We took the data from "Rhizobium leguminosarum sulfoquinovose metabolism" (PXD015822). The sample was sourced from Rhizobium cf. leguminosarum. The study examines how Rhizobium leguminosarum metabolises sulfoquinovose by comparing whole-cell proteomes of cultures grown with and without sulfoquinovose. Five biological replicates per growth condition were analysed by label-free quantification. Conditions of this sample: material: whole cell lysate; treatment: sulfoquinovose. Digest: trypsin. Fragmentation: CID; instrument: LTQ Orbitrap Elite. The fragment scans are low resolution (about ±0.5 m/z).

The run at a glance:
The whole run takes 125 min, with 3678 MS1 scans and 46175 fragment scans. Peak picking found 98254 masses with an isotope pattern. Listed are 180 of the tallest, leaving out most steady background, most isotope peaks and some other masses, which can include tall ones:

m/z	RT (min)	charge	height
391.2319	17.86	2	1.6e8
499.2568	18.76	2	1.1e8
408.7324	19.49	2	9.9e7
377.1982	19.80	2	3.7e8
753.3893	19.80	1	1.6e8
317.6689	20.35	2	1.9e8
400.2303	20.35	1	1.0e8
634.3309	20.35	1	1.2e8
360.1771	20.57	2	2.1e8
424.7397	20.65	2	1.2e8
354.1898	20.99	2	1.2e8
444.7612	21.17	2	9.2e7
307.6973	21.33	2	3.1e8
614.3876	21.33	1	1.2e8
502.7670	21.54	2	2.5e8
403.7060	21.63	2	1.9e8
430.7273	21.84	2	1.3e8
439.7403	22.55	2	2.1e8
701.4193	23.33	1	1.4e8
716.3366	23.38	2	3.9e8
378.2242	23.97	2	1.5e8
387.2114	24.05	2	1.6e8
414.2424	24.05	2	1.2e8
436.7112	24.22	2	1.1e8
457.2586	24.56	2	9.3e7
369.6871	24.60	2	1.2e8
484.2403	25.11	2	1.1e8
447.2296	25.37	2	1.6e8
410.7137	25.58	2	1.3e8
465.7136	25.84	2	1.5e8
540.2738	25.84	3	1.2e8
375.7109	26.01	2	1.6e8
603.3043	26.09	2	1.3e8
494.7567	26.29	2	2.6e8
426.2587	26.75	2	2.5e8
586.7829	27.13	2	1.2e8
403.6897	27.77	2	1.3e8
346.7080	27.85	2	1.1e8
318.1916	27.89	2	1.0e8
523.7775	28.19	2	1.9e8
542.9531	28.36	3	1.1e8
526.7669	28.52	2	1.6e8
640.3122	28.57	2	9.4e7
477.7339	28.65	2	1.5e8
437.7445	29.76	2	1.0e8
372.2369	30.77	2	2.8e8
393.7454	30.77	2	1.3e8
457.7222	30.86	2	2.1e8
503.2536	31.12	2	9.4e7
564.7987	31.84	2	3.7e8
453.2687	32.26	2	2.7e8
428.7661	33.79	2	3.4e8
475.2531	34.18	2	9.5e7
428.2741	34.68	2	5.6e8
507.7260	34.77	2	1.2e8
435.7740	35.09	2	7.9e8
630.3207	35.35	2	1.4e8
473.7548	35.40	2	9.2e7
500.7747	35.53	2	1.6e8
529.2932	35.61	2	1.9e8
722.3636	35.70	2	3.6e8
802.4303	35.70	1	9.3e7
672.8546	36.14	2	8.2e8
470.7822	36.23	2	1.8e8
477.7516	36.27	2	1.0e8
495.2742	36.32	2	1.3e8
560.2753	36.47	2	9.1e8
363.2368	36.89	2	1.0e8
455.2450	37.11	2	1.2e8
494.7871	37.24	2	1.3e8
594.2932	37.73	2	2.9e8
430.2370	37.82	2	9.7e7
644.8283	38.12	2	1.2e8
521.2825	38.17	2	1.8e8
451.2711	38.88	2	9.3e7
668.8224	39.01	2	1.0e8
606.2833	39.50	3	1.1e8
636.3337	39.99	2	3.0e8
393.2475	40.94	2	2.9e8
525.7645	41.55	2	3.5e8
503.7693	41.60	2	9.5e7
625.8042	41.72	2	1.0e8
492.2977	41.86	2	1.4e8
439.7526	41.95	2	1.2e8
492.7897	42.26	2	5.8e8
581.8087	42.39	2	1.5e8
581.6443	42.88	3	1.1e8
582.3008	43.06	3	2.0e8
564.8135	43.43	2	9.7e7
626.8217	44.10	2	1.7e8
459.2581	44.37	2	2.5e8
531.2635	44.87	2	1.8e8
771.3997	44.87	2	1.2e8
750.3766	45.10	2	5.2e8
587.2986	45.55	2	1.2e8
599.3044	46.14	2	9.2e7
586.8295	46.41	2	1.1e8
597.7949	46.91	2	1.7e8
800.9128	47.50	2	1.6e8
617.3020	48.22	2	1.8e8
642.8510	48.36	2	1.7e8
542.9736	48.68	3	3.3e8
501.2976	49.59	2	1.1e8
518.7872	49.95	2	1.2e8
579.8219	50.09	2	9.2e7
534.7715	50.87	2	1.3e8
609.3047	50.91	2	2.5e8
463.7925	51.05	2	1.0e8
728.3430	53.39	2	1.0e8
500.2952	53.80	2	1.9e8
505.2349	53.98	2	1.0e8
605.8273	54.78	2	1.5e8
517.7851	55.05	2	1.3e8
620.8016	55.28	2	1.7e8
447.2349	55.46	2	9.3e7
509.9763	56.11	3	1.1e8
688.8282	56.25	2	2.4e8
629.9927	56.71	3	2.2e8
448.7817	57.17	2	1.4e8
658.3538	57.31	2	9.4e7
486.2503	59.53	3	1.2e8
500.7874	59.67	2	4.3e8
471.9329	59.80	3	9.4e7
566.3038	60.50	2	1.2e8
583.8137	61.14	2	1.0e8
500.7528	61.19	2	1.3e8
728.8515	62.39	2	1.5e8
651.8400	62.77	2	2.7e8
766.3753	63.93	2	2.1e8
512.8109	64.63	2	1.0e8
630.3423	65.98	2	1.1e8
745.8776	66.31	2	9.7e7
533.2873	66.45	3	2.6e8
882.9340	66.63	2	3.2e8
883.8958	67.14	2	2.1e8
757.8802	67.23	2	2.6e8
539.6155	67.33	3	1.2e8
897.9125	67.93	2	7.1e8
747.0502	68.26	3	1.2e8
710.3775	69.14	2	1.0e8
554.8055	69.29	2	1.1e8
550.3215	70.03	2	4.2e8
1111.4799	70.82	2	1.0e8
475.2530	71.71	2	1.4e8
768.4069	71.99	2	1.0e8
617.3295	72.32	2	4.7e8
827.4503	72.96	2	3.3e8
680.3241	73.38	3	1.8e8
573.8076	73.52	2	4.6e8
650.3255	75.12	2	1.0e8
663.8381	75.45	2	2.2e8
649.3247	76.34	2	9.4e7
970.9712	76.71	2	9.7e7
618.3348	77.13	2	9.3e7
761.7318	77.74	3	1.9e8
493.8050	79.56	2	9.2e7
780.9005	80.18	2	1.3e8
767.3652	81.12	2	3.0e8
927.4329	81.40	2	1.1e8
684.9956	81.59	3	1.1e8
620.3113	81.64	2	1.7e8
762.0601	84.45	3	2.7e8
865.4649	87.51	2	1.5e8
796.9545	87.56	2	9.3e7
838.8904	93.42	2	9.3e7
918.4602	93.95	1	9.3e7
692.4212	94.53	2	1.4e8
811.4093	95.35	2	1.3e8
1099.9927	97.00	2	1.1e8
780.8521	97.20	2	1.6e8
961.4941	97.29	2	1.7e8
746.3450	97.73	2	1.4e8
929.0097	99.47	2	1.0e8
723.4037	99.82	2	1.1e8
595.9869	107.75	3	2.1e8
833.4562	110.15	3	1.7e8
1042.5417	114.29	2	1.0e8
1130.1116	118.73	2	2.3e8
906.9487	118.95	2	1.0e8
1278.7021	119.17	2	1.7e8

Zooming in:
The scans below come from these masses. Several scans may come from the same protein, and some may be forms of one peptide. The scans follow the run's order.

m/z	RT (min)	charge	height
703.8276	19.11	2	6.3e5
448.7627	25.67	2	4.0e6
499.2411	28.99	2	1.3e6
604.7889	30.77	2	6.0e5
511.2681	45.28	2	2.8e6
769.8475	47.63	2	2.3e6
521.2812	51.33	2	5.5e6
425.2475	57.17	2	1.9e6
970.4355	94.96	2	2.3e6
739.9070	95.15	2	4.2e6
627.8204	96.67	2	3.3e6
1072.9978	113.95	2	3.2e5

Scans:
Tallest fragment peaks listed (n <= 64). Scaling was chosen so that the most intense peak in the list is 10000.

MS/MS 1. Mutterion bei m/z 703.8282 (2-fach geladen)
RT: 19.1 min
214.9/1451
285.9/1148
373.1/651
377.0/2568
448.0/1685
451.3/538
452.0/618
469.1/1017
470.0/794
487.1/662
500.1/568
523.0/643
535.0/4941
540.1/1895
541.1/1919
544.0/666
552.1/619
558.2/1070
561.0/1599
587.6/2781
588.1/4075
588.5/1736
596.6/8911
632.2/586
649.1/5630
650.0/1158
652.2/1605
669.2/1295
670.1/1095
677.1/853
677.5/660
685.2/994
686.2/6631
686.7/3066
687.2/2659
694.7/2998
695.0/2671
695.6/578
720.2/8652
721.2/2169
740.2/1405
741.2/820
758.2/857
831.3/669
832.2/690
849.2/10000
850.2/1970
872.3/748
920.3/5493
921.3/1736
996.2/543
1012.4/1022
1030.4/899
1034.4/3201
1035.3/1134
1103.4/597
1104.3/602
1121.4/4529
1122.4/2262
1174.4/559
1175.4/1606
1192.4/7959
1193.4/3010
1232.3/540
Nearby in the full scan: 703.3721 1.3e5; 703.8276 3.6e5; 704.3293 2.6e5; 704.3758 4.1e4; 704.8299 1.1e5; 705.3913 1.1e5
Best candidate: TIASNAEANSASDR
Confidence: 99%
Lower-ranked matches: n/a
Protein: Methyltransferase FkbM domain-containing protein (HLI17_12040, A0A7Y2R466, Rhizobium laguerreae)
Identified fragments:
377.0 → y3
448.0 → y4
535.0 → y5
649.1 → y6
720.2 → y7
849.2 → y8
920.3 → y9
1034.4 → y10
1121.4 → y11
561.0 → y11(2+)
1192.4 → y12
596.6 → y12(2+)
214.9 → b2
285.9 → b3
373.1 → b4
487.1 → b5
558.2 → b6
758.2 → b8
872.3 → b9
1030.4 → b11
1232.3 → b13
632.2 → y6-17
831.3 → y8-18
832.2 → y8-17
1103.4 → y11-18
1104.3 → y11-17
552.1 → y11-18(2+)
1174.4 → y12-18
1175.4 → y12-17
587.6 → y12-18(2+)
469.1 → b5-18
540.1 → b6-18
541.1 → b6-17
669.2 → b7-18
740.2 → b8-18
1012.4 → b11-18
694.7 → prec-18(2+)
650.0 → y6 isotope
721.2 → y7 isotope
850.2 → y8 isotope
921.3 → y9 isotope
1035.3 → y10 isotope
1122.4 → y11 isotope
1193.4 → y12 isotope

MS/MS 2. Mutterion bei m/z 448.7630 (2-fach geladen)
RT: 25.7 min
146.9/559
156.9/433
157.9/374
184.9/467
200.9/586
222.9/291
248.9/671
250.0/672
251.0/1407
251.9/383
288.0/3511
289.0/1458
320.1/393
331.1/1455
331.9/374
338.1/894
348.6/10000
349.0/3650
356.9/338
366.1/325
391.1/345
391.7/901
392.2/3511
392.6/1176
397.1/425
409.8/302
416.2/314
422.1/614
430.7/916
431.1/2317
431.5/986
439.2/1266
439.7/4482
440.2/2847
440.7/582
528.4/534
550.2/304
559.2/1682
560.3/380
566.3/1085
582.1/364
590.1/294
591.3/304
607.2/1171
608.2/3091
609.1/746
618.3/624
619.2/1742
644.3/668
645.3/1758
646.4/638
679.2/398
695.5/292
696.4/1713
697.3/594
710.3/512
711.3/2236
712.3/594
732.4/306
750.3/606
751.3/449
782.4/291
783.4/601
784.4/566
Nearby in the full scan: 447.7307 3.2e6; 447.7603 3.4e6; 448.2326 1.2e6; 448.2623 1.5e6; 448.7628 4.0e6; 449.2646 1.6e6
Best candidate: LSHLDLAK
Confidence: 75%
Lower-ranked matches: none of these (25%)
Protein: Methyltransferase FkbM domain-containing protein (HLI17_12040, A0A7Y2R466, Rhizobium laguerreae), if the peptide is right
Identified fragments:
146.9 → y1
331.1 → y3
559.2 → y5
696.4 → y6
348.6 → y6(2+)
783.4 → y7
392.2 → y7(2+)
338.1 → b3
566.3 → b5
750.3 → b7
320.1 → b3-18
732.4 → b7-18
439.7 → prec-18(2+)
560.3 → y5 isotope
697.3 → y6 isotope

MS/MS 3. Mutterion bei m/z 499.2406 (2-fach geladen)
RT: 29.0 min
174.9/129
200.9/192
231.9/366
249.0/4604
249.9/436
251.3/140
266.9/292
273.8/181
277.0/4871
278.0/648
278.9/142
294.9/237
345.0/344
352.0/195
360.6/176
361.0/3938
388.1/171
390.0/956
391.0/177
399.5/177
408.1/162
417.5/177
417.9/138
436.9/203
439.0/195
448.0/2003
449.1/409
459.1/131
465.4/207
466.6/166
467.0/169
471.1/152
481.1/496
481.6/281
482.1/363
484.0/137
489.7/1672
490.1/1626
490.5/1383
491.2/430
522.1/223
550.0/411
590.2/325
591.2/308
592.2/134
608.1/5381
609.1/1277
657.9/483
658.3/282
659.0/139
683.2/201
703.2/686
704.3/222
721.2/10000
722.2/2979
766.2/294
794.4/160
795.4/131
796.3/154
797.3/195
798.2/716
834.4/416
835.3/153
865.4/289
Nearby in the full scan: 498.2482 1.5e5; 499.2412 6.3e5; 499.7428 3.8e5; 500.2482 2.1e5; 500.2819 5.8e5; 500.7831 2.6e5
Best candidate: YLIC[+57.0215]SEGR
Confidence: 99%
Lower-ranked matches: n/a
Protein: Methyltransferase FkbM domain-containing protein (HLI17_12040, A0A7Y2R466, Rhizobium laguerreae)
Identified fragments:
231.9 → y2
361.0 → y3
448.0 → y4
608.1 → y5
721.2 → y6
834.4 → y7
277.0 → b2
390.0 → b3
550.0 → b4
766.2 → b6
590.2 → y5-18
703.2 → y6-18
249.0 → a2
522.1 → a4
490.1 → prec-18(2+)
391.0 → b3 isotope
449.1 → y4 isotope
609.1 → y5 isotope
704.3 → y6-18 isotope
722.2 → y6 isotope
835.3 → y7 isotope

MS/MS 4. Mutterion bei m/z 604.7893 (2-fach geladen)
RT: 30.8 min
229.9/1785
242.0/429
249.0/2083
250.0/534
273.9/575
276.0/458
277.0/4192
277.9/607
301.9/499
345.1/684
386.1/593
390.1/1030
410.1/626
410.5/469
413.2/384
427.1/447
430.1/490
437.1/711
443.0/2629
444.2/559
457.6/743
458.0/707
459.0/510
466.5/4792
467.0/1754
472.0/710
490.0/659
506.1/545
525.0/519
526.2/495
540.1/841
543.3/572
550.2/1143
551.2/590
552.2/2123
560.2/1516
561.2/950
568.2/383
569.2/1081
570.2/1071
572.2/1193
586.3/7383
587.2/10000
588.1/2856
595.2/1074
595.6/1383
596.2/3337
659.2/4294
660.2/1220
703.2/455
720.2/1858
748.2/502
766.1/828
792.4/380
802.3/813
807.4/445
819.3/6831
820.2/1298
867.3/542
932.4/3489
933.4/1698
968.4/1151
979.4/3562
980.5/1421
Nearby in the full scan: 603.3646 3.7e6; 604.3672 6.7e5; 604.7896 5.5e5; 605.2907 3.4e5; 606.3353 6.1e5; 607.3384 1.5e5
Compared with scan 3, this peptide measures about 211.10 Da heavier. Recurring here: scan 3's b2, b3, b4 and b6. Shifted by that mass: scan 3's y2 to 443.0 (y4 here), y3 to 572.2 (y5 here), y4 to 659.2 (y6 here), y5 to 819.3 (y7 here), y6 to 932.4 (y8 here).
Best candidate: YLIC[+57.0215]SEGRPN
Confidence: 99%
Lower-ranked matches: n/a
Protein: Methyltransferase FkbM domain-containing protein (HLI17_12040, A0A7Y2R466, Rhizobium laguerreae)
Identified fragments:
229.9 → y2
386.1 → y3
443.0 → y4
572.2 → y5
659.2 → y6
819.3 → y7
410.1 → y7(2+)
932.4 → y8
466.5 → y8(2+)
277.0 → b2
390.1 → b3
550.2 → b4
766.1 → b6
979.4 → b8
802.3 → y7-17
748.2 → b6-18
249.0 → a2
596.2 → prec-18(2+)
444.2 → y4 isotope
660.2 → y6 isotope
820.2 → y7 isotope
933.4 → y8 isotope
980.5 → b8 isotope

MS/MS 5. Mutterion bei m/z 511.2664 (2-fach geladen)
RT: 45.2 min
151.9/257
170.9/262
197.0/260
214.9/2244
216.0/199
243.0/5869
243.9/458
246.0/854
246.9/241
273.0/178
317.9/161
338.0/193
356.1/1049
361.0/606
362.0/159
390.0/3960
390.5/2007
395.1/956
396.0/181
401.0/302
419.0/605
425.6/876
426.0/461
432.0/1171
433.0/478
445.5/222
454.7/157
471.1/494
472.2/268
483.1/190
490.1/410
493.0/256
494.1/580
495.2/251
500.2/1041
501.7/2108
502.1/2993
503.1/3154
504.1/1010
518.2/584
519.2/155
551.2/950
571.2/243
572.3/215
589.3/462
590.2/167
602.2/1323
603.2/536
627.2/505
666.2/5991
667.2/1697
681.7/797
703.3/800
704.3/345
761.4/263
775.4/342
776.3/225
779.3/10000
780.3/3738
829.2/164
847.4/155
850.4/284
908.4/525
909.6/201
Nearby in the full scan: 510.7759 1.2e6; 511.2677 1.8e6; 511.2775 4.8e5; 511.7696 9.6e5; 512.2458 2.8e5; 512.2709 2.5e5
Best candidate: LEIFGTADR
Confidence: 60%
Lower-ranked matches: none of these (40%)
Protein: a variant or close relative of Methyltransferase FkbM domain-containing protein (HLI17_12040, A0A7Y2R466, Rhizobium laguerreae), if the peptide is right
Identified fragments:
361.0 → y3
666.2 → y6
779.3 → y7
390.0 → y7(2+)
908.4 → y8
243.0 → b2
356.1 → b3
503.1 → b4
847.4 → b8
214.9 → a2
362.0 → y3 isotope
504.1 → b4 isotope
667.2 → y6 isotope
780.3 → y7 isotope
909.6 → y8 isotope

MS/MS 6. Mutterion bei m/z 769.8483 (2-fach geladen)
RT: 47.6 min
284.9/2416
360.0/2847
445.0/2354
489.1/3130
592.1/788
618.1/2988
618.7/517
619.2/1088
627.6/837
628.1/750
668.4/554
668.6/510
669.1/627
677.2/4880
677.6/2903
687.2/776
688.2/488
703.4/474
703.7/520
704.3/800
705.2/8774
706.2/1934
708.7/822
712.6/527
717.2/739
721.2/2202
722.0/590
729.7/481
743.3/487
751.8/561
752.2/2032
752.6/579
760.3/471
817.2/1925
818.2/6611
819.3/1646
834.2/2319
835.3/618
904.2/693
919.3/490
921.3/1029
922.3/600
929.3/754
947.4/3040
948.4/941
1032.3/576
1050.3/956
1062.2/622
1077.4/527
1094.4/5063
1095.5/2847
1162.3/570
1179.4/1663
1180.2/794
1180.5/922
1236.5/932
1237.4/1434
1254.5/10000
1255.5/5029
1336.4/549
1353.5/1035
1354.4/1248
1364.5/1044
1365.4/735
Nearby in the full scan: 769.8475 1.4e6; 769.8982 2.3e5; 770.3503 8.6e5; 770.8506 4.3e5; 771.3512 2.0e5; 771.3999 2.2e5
Best candidate: NAVC[+57.0215]FELSEEGQR
Confidence: 99%
Lower-ranked matches: n/a
Protein: Methyltransferase FkbM domain-containing protein (HLI17_12040, A0A7Y2R466, Rhizobium laguerreae)
Identified fragments:
360.0 → y3
489.1 → y4
618.1 → y5
705.2 → y6
818.2 → y7
947.4 → y8
1094.4 → y9
1254.5 → y10
627.6 → y10(2+)
1353.5 → y11
677.2 → y11(2+)
284.9 → b3
445.0 → b4
592.1 → b5
721.2 → b6
834.2 → b7
921.3 → b8
1050.3 → b9
1179.4 → b10
1236.5 → b11
1364.5 → b12
687.2 → y6-18
929.3 → y8-18
1077.4 → y9-17
1237.4 → y10-17
703.7 → y12-18(2+)
817.2 → b7-17
904.2 → b8-17
1032.3 → b9-18
1162.3 → b10-17
706.2 → y6 isotope
722.0 → b6 isotope
819.3 → y7 isotope
835.3 → b7 isotope
922.3 → b8 isotope
948.4 → y8 isotope
1095.5 → y9 isotope
1180.2 → b10 isotope
1255.5 → y10 isotope
1365.4 → b12 isotope

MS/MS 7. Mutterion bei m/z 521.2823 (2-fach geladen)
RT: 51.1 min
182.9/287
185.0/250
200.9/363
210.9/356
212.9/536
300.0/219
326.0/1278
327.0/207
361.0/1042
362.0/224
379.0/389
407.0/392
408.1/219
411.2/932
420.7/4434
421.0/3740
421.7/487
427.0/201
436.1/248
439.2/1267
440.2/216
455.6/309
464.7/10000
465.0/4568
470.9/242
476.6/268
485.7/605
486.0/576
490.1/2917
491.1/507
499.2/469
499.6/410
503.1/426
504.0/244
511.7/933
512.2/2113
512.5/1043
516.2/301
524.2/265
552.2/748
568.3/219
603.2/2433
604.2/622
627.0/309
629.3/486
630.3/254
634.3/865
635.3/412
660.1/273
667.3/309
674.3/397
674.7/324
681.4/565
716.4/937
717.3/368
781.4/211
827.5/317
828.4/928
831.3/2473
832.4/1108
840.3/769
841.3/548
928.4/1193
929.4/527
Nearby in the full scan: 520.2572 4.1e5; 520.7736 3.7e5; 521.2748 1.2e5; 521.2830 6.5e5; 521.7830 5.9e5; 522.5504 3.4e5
Best candidate: LPDLIEGER
Confidence: 99%
Lower-ranked matches: n/a
Protein: Methyltransferase FkbM domain-containing protein (HLI17_12040, A0A7Y2R466, Rhizobium laguerreae)
Identified fragments:
361.0 → y3
490.1 → y4
603.2 → y5
716.4 → y6
831.3 → y7
928.4 → y8
464.7 → y8(2+)
326.0 → b3
439.2 → b4
552.2 → b5
681.4 → b6
411.2 → a4
524.2 → a5
512.2 → prec-18(2+)
362.0 → y3 isotope
440.2 → b4 isotope
491.1 → y4 isotope
604.2 → y5 isotope
717.3 → y6 isotope
832.4 → y7 isotope
929.4 → y8 isotope

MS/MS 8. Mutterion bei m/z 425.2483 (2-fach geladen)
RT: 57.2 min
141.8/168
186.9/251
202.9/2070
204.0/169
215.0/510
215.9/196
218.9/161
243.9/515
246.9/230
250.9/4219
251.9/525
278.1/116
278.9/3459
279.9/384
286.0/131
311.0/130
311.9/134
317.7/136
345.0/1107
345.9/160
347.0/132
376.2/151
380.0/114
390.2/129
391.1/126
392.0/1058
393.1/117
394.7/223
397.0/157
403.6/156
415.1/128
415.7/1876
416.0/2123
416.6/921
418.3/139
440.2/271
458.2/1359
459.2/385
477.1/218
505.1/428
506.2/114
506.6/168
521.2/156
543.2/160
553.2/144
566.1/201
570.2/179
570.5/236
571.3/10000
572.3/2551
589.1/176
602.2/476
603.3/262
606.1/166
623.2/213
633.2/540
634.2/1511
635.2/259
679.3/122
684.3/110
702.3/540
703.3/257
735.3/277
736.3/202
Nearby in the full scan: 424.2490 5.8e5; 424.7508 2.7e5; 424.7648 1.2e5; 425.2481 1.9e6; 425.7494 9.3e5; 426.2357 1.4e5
Best candidate: FMLLTPK
Confidence: 99%
Lower-ranked matches: n/a
Protein: Methyltransferase FkbM domain-containing protein (HLI17_12040, A0A7Y2R466, Rhizobium laguerreae)
Identified fragments:
243.9 → y2
345.0 → y3
458.2 → y4
571.3 → y5
702.3 → y6
278.9 → b2
392.0 → b3
505.1 → b4
440.2 → y4-18
250.9 → a2
477.1 → a4
416.0 → prec-18(2+)
393.1 → b3 isotope
459.2 → y4 isotope
506.2 → b4 isotope
572.3 → y5 isotope

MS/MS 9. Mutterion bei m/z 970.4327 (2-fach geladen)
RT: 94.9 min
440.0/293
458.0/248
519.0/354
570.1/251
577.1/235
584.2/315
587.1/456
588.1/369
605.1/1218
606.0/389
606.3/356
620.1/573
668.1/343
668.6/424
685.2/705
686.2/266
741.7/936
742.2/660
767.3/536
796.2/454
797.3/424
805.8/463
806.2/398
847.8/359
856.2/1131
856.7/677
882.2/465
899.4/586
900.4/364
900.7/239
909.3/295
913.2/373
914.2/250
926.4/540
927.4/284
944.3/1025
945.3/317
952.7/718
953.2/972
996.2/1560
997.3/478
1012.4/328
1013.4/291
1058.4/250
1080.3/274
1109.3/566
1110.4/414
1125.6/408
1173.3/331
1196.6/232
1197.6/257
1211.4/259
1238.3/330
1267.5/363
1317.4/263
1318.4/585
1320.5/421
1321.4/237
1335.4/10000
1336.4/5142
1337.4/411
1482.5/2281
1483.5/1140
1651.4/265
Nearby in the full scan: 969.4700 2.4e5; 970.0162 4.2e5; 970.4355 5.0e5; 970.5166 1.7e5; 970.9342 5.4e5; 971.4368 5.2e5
Best candidate: DLTQFPELNDFTDDNR
Confidence: 99%
Lower-ranked matches: n/a
Protein: Methyltransferase FkbM domain-containing protein (HLI17_12040, A0A7Y2R466, Rhizobium laguerreae)
Identified fragments:
519.0 → y4
620.1 → y5
767.3 → y6
882.2 → y7
996.2 → y8
1109.3 → y9
1238.3 → y10
1335.4 → y11
668.1 → y11(2+)
1482.5 → y12
741.7 → y12(2+)
805.8 → y13(2+)
856.2 → y14(2+)
458.0 → b4
605.1 → b5
944.3 → b8
1058.4 → b9
1173.3 → b10
1320.5 → b11
1317.4 → y11-18
1318.4 → y11-17
587.1 → b5-18
685.2 → b6-17
926.4 → b8-18
577.1 → a5
606.0 → b5 isotope
686.2 → b6-17 isotope
945.3 → b8 isotope
997.3 → y8 isotope
1110.4 → y9 isotope
1321.4 → b11 isotope
1336.4 → y11 isotope
1483.5 → y12 isotope

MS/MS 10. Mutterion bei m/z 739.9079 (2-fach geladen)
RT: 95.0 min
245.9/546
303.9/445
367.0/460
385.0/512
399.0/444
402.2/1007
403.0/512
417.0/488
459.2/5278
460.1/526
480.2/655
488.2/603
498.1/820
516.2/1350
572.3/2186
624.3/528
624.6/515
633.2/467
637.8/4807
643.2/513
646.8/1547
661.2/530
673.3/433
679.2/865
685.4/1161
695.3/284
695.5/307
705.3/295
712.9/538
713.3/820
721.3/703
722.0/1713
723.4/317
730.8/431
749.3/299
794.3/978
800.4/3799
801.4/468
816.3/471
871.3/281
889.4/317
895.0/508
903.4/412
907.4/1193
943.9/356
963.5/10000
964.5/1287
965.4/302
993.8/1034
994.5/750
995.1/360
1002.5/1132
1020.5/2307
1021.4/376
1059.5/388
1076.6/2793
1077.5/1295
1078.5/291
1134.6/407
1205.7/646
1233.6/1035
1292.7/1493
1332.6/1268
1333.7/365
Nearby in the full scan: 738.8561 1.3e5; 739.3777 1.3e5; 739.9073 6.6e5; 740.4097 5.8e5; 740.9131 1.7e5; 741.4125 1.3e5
Best candidate: VSSEIYDLLGGVVK
Confidence: 99%
Lower-ranked matches: n/a
Protein: Methyltransferase FkbM domain-containing protein (HLI17_12040, A0A7Y2R466, Rhizobium laguerreae)
Identified fragments:
402.2 → y4
459.2 → y5
572.3 → y6
685.4 → y7
800.4 → y8
963.5 → y9
1076.6 → y10
1205.7 → y11
1292.7 → y12
646.8 → y12(2+)
516.2 → b5
679.2 → b6
794.3 → b7
907.4 → b8
1020.5 → b9
1077.5 → b10
1134.6 → b11
1233.6 → b12
1332.6 → b13
637.8 → y12-18(2+)
498.1 → b5-18
661.2 → b6-18
889.4 → b8-18
1002.5 → b9-18
488.2 → a5
730.8 → prec-18(2+)
460.1 → y5 isotope
801.4 → y8 isotope
964.5 → y9 isotope
1021.4 → b9 isotope
1078.5 → b10 isotope
1333.7 → b13 isotope

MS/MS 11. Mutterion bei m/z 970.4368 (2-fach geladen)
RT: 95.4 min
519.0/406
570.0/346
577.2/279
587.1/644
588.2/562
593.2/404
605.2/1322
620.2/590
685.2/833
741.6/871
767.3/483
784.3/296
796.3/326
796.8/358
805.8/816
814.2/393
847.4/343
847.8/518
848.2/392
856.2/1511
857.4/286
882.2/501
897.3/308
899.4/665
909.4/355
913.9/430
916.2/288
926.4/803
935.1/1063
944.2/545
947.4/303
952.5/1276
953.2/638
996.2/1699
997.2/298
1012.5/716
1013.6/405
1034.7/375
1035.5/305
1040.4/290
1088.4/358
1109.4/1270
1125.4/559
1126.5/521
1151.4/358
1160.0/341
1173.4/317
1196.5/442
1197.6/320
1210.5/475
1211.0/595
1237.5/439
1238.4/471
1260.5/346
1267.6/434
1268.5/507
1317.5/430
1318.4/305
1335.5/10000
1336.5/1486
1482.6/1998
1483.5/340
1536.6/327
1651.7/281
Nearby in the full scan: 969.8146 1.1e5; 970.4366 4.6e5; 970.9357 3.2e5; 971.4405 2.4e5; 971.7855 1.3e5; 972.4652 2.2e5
The same precursor as scan 9. Recurring here: scan 9's y8, y9, y10, y11, y12, y12(2+), y13(2+) and y14(2+).
Best candidate: DLTQFPELNDFTDDNR
Confidence: 99%
Lower-ranked matches: n/a
Protein: Methyltransferase FkbM domain-containing protein (HLI17_12040, A0A7Y2R466, Rhizobium laguerreae)
Identified fragments:
519.0 → y4
620.2 → y5
767.3 → y6
882.2 → y7
996.2 → y8
1109.4 → y9
1238.4 → y10
1335.5 → y11
1482.6 → y12
741.6 → y12(2+)
805.8 → y13(2+)
856.2 → y14(2+)
605.2 → b5
944.2 → b8
1173.4 → b10
1536.6 → b13
1651.7 → b14
1317.5 → y11-18
587.1 → b5-18
685.2 → b6-17
814.2 → b7-17
926.4 → b8-18
1040.4 → b9-18
577.2 → a5
997.2 → y8 isotope
1336.5 → y11 isotope
1483.5 → y12 isotope

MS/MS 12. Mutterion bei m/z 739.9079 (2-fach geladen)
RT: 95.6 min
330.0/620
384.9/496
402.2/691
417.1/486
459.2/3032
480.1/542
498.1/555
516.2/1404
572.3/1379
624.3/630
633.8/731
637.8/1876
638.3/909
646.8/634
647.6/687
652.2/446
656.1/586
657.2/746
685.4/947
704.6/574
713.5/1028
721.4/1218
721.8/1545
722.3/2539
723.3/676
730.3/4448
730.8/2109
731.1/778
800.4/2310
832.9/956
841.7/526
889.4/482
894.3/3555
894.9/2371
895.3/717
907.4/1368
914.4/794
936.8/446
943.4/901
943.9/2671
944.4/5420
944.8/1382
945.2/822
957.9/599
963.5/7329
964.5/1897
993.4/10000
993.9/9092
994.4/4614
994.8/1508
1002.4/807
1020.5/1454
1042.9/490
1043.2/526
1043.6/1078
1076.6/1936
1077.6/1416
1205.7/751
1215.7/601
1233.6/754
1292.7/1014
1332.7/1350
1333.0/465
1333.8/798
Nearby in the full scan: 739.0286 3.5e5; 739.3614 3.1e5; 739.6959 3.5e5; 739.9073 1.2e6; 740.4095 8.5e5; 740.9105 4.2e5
Same precursor as scan 10. The peaks in common include that scan's y5, y6, y7, y8, y9, y10, y12 and y12(2+).
Best candidate: VSSEIYDLLGGVVK
Confidence: 99%
Lower-ranked matches: n/a
Protein: Methyltransferase FkbM domain-containing protein (HLI17_12040, A0A7Y2R466, Rhizobium laguerreae)
Identified fragments:
402.2 → y4
459.2 → y5
572.3 → y6
685.4 → y7
800.4 → y8
963.5 → y9
1076.6 → y10
1292.7 → y12
646.8 → y12(2+)
516.2 → b5
907.4 → b8
1020.5 → b9
1233.6 → b12
1332.7 → b13
637.8 → y12-18(2+)
498.1 → b5-18
889.4 → b8-18
1215.7 → b12-18
730.8 → prec-18(2+)
964.5 → y9 isotope

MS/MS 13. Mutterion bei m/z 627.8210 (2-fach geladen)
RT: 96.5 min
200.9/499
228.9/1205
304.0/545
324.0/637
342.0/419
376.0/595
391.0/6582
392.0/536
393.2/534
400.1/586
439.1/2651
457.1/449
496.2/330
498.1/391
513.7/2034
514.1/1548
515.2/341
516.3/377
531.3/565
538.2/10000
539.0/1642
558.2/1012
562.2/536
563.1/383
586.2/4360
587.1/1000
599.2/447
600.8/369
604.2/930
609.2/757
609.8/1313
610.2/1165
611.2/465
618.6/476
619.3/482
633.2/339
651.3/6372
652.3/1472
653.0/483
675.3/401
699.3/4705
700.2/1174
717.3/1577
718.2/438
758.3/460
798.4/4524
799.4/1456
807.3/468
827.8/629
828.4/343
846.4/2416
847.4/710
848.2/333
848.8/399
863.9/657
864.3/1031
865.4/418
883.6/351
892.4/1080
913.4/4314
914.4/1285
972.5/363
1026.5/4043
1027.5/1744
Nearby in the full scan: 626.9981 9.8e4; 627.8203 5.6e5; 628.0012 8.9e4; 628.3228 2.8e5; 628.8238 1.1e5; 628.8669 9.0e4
Best candidate: EVLDFLFSER
Confidence: 99%
Lower-ranked matches: n/a
Protein: Methyltransferase FkbM domain-containing protein (HLI17_12040, A0A7Y2R466, Rhizobium laguerreae)
Identified fragments:
304.0 → y2
391.0 → y3
538.2 → y4
651.3 → y5
798.4 → y6
913.4 → y7
1026.5 → y8
513.7 → y8(2+)
342.0 → b3
457.1 → b4
604.2 → b5
717.3 → b6
864.3 → b7
633.2 → y5-18
439.1 → b4-18
586.2 → b5-18
699.3 → b6-18
846.4 → b7-18
392.0 → y3 isotope
539.0 → y4 isotope
587.1 → b5-18 isotope
652.3 → y5 isotope
700.2 → b6-18 isotope
718.2 → b6 isotope
799.4 → y6 isotope
847.4 → b7-18 isotope
865.4 → b7 isotope
914.4 → y7 isotope
1027.5 → y8 isotope

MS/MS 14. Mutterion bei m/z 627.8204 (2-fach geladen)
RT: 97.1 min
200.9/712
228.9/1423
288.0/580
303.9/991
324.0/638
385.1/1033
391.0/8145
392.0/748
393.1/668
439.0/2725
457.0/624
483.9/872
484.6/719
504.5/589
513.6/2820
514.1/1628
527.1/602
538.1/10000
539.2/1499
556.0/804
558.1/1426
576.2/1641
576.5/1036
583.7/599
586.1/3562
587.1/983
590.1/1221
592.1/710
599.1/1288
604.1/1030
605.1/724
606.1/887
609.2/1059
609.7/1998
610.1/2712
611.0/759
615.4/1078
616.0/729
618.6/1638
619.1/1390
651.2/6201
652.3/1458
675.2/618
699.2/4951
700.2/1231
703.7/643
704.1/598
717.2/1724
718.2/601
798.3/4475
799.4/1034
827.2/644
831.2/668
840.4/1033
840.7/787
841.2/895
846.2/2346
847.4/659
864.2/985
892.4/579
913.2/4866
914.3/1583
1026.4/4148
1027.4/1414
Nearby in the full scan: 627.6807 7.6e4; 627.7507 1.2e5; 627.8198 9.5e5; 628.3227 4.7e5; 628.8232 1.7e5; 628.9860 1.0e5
Same precursor as scan 13. The peaks in common include that scan's y2, y3, y4, y5, y6, y7, y8 and y8(2+).
Best candidate: EVLDFLFSER
Confidence: 99%
Lower-ranked matches: n/a
Protein: Methyltransferase FkbM domain-containing protein (HLI17_12040, A0A7Y2R466, Rhizobium laguerreae)
Identified fragments:
303.9 → y2
391.0 → y3
538.1 → y4
651.2 → y5
798.3 → y6
913.2 → y7
1026.4 → y8
513.6 → y8(2+)
228.9 → b2
604.1 → b5
717.2 → b6
864.2 → b7
324.0 → b3-18
439.0 → b4-18
586.1 → b5-18
699.2 → b6-18
846.2 → b7-18
200.9 → a2
576.2 → a5
618.6 → prec-18(2+)
392.0 → y3 isotope
539.2 → y4 isotope
587.1 → b5-18 isotope
652.3 → y5 isotope
700.2 → b6-18 isotope
718.2 → b6 isotope
799.4 → y6 isotope
847.4 → b7-18 isotope
914.3 → y7 isotope
1027.4 → y8 isotope

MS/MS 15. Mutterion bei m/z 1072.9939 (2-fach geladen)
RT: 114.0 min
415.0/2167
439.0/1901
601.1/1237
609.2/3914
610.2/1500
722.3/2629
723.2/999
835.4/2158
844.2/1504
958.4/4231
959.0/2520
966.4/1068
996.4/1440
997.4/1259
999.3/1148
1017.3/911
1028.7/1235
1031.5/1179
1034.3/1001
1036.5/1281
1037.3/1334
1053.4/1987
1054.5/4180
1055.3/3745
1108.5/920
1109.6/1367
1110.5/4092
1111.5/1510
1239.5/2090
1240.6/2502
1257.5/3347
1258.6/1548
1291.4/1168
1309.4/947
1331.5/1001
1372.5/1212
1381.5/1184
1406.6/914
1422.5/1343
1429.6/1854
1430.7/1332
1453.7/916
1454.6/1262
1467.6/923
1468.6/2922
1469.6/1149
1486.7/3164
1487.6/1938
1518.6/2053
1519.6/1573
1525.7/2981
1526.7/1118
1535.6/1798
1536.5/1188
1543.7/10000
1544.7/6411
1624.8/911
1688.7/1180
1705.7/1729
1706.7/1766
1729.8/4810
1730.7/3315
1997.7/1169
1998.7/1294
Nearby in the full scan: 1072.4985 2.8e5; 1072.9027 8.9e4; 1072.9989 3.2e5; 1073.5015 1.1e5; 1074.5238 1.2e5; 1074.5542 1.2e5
Best candidate: NNWWGGGDFGSMLLGLYEK picked at isotope +1
Confidence: 90%
Lower-ranked matches: n/a
Protein: Methyltransferase FkbM domain-containing protein (HLI17_12040, A0A7Y2R466, Rhizobium laguerreae)
Identified fragments:
439.0 → y3
609.2 → y5
722.3 → y6
835.4 → y7
966.4 → y8
1053.4 → y9
1110.5 → y10
1257.5 → y11
1372.5 → y12
1429.6 → y13
1486.7 → y14
1543.7 → y15
1729.8 → y16
958.4 → y17(2+)
415.0 → b3
601.1 → b4
1034.3 → b9
1309.4 → b12
1422.5 → b13
1535.6 → b14
1705.7 → b16
1997.7 → b18
1036.5 → y9-17
1239.5 → y11-18
1240.6 → y11-17
1468.6 → y14-18
1525.7 → y15-18
1017.3 → b9-17
1291.4 → b12-18
1518.6 → b14-17
1688.7 → b16-17
610.2 → y5 isotope
723.2 → y6 isotope
1111.5 → y10 isotope
1258.6 → y11 isotope
1430.7 → y13 isotope
1487.6 → y14 isotope
1519.6 → b14-17 isotope
1526.7 → y15-18 isotope
1536.5 → b14 isotope
1544.7 → y15 isotope
1706.7 → b16 isotope
1730.7 → y16 isotope
1998.7 → b18 isotope

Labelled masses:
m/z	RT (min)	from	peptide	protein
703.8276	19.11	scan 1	TIASNAEANSASDR	Methyltransferase FkbM domain-containing protein (A0A7Y2R466)
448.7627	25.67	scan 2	LSHLDLAK (uncertain)	Methyltransferase FkbM domain-containing protein (A0A7Y2R466), if the peptide is right
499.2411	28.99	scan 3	YLIC[+57.0215]SEGR	Methyltransferase FkbM domain-containing protein (A0A7Y2R466)
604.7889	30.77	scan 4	YLIC[+57.0215]SEGRPN	Methyltransferase FkbM domain-containing protein (A0A7Y2R466)
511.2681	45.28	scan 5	LEIFGTADR (uncertain)	a variant or close relative of Methyltransferase FkbM domain-containing protein (A0A7Y2R466), if the peptide is right
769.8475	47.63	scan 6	NAVC[+57.0215]FELSEEGQR	Methyltransferase FkbM domain-containing protein (A0A7Y2R466)
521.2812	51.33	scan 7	LPDLIEGER	Methyltransferase FkbM domain-containing protein (A0A7Y2R466)
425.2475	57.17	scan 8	FMLLTPK	Methyltransferase FkbM domain-containing protein (A0A7Y2R466)
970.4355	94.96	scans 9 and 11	DLTQFPELNDFTDDNR	Methyltransferase FkbM domain-containing protein (A0A7Y2R466)
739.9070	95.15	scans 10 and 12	VSSEIYDLLGGVVK	Methyltransferase FkbM domain-containing protein (A0A7Y2R466)
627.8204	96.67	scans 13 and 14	EVLDFLFSER	Methyltransferase FkbM domain-containing protein (A0A7Y2R466)
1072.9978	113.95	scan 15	NNWWGGGDFGSMLLGLYEK picked at isotope +1	Methyltransferase FkbM domain-containing protein (A0A7Y2R466)

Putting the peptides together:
- Scans 1, 3, 4, 6, 7, 8, 9, 10, 11, 12, 13, 14 and 15: 10 peptides of Methyltransferase FkbM domain-containing protein (HLI17_12040, A0A7Y2R466, Rhizobium laguerreae). These scans cover residues 5-13, 46-59, 71-99, 128-154, 241-266 and 270-276 of its 277 residues. Scans 2 and 5 may belong here too.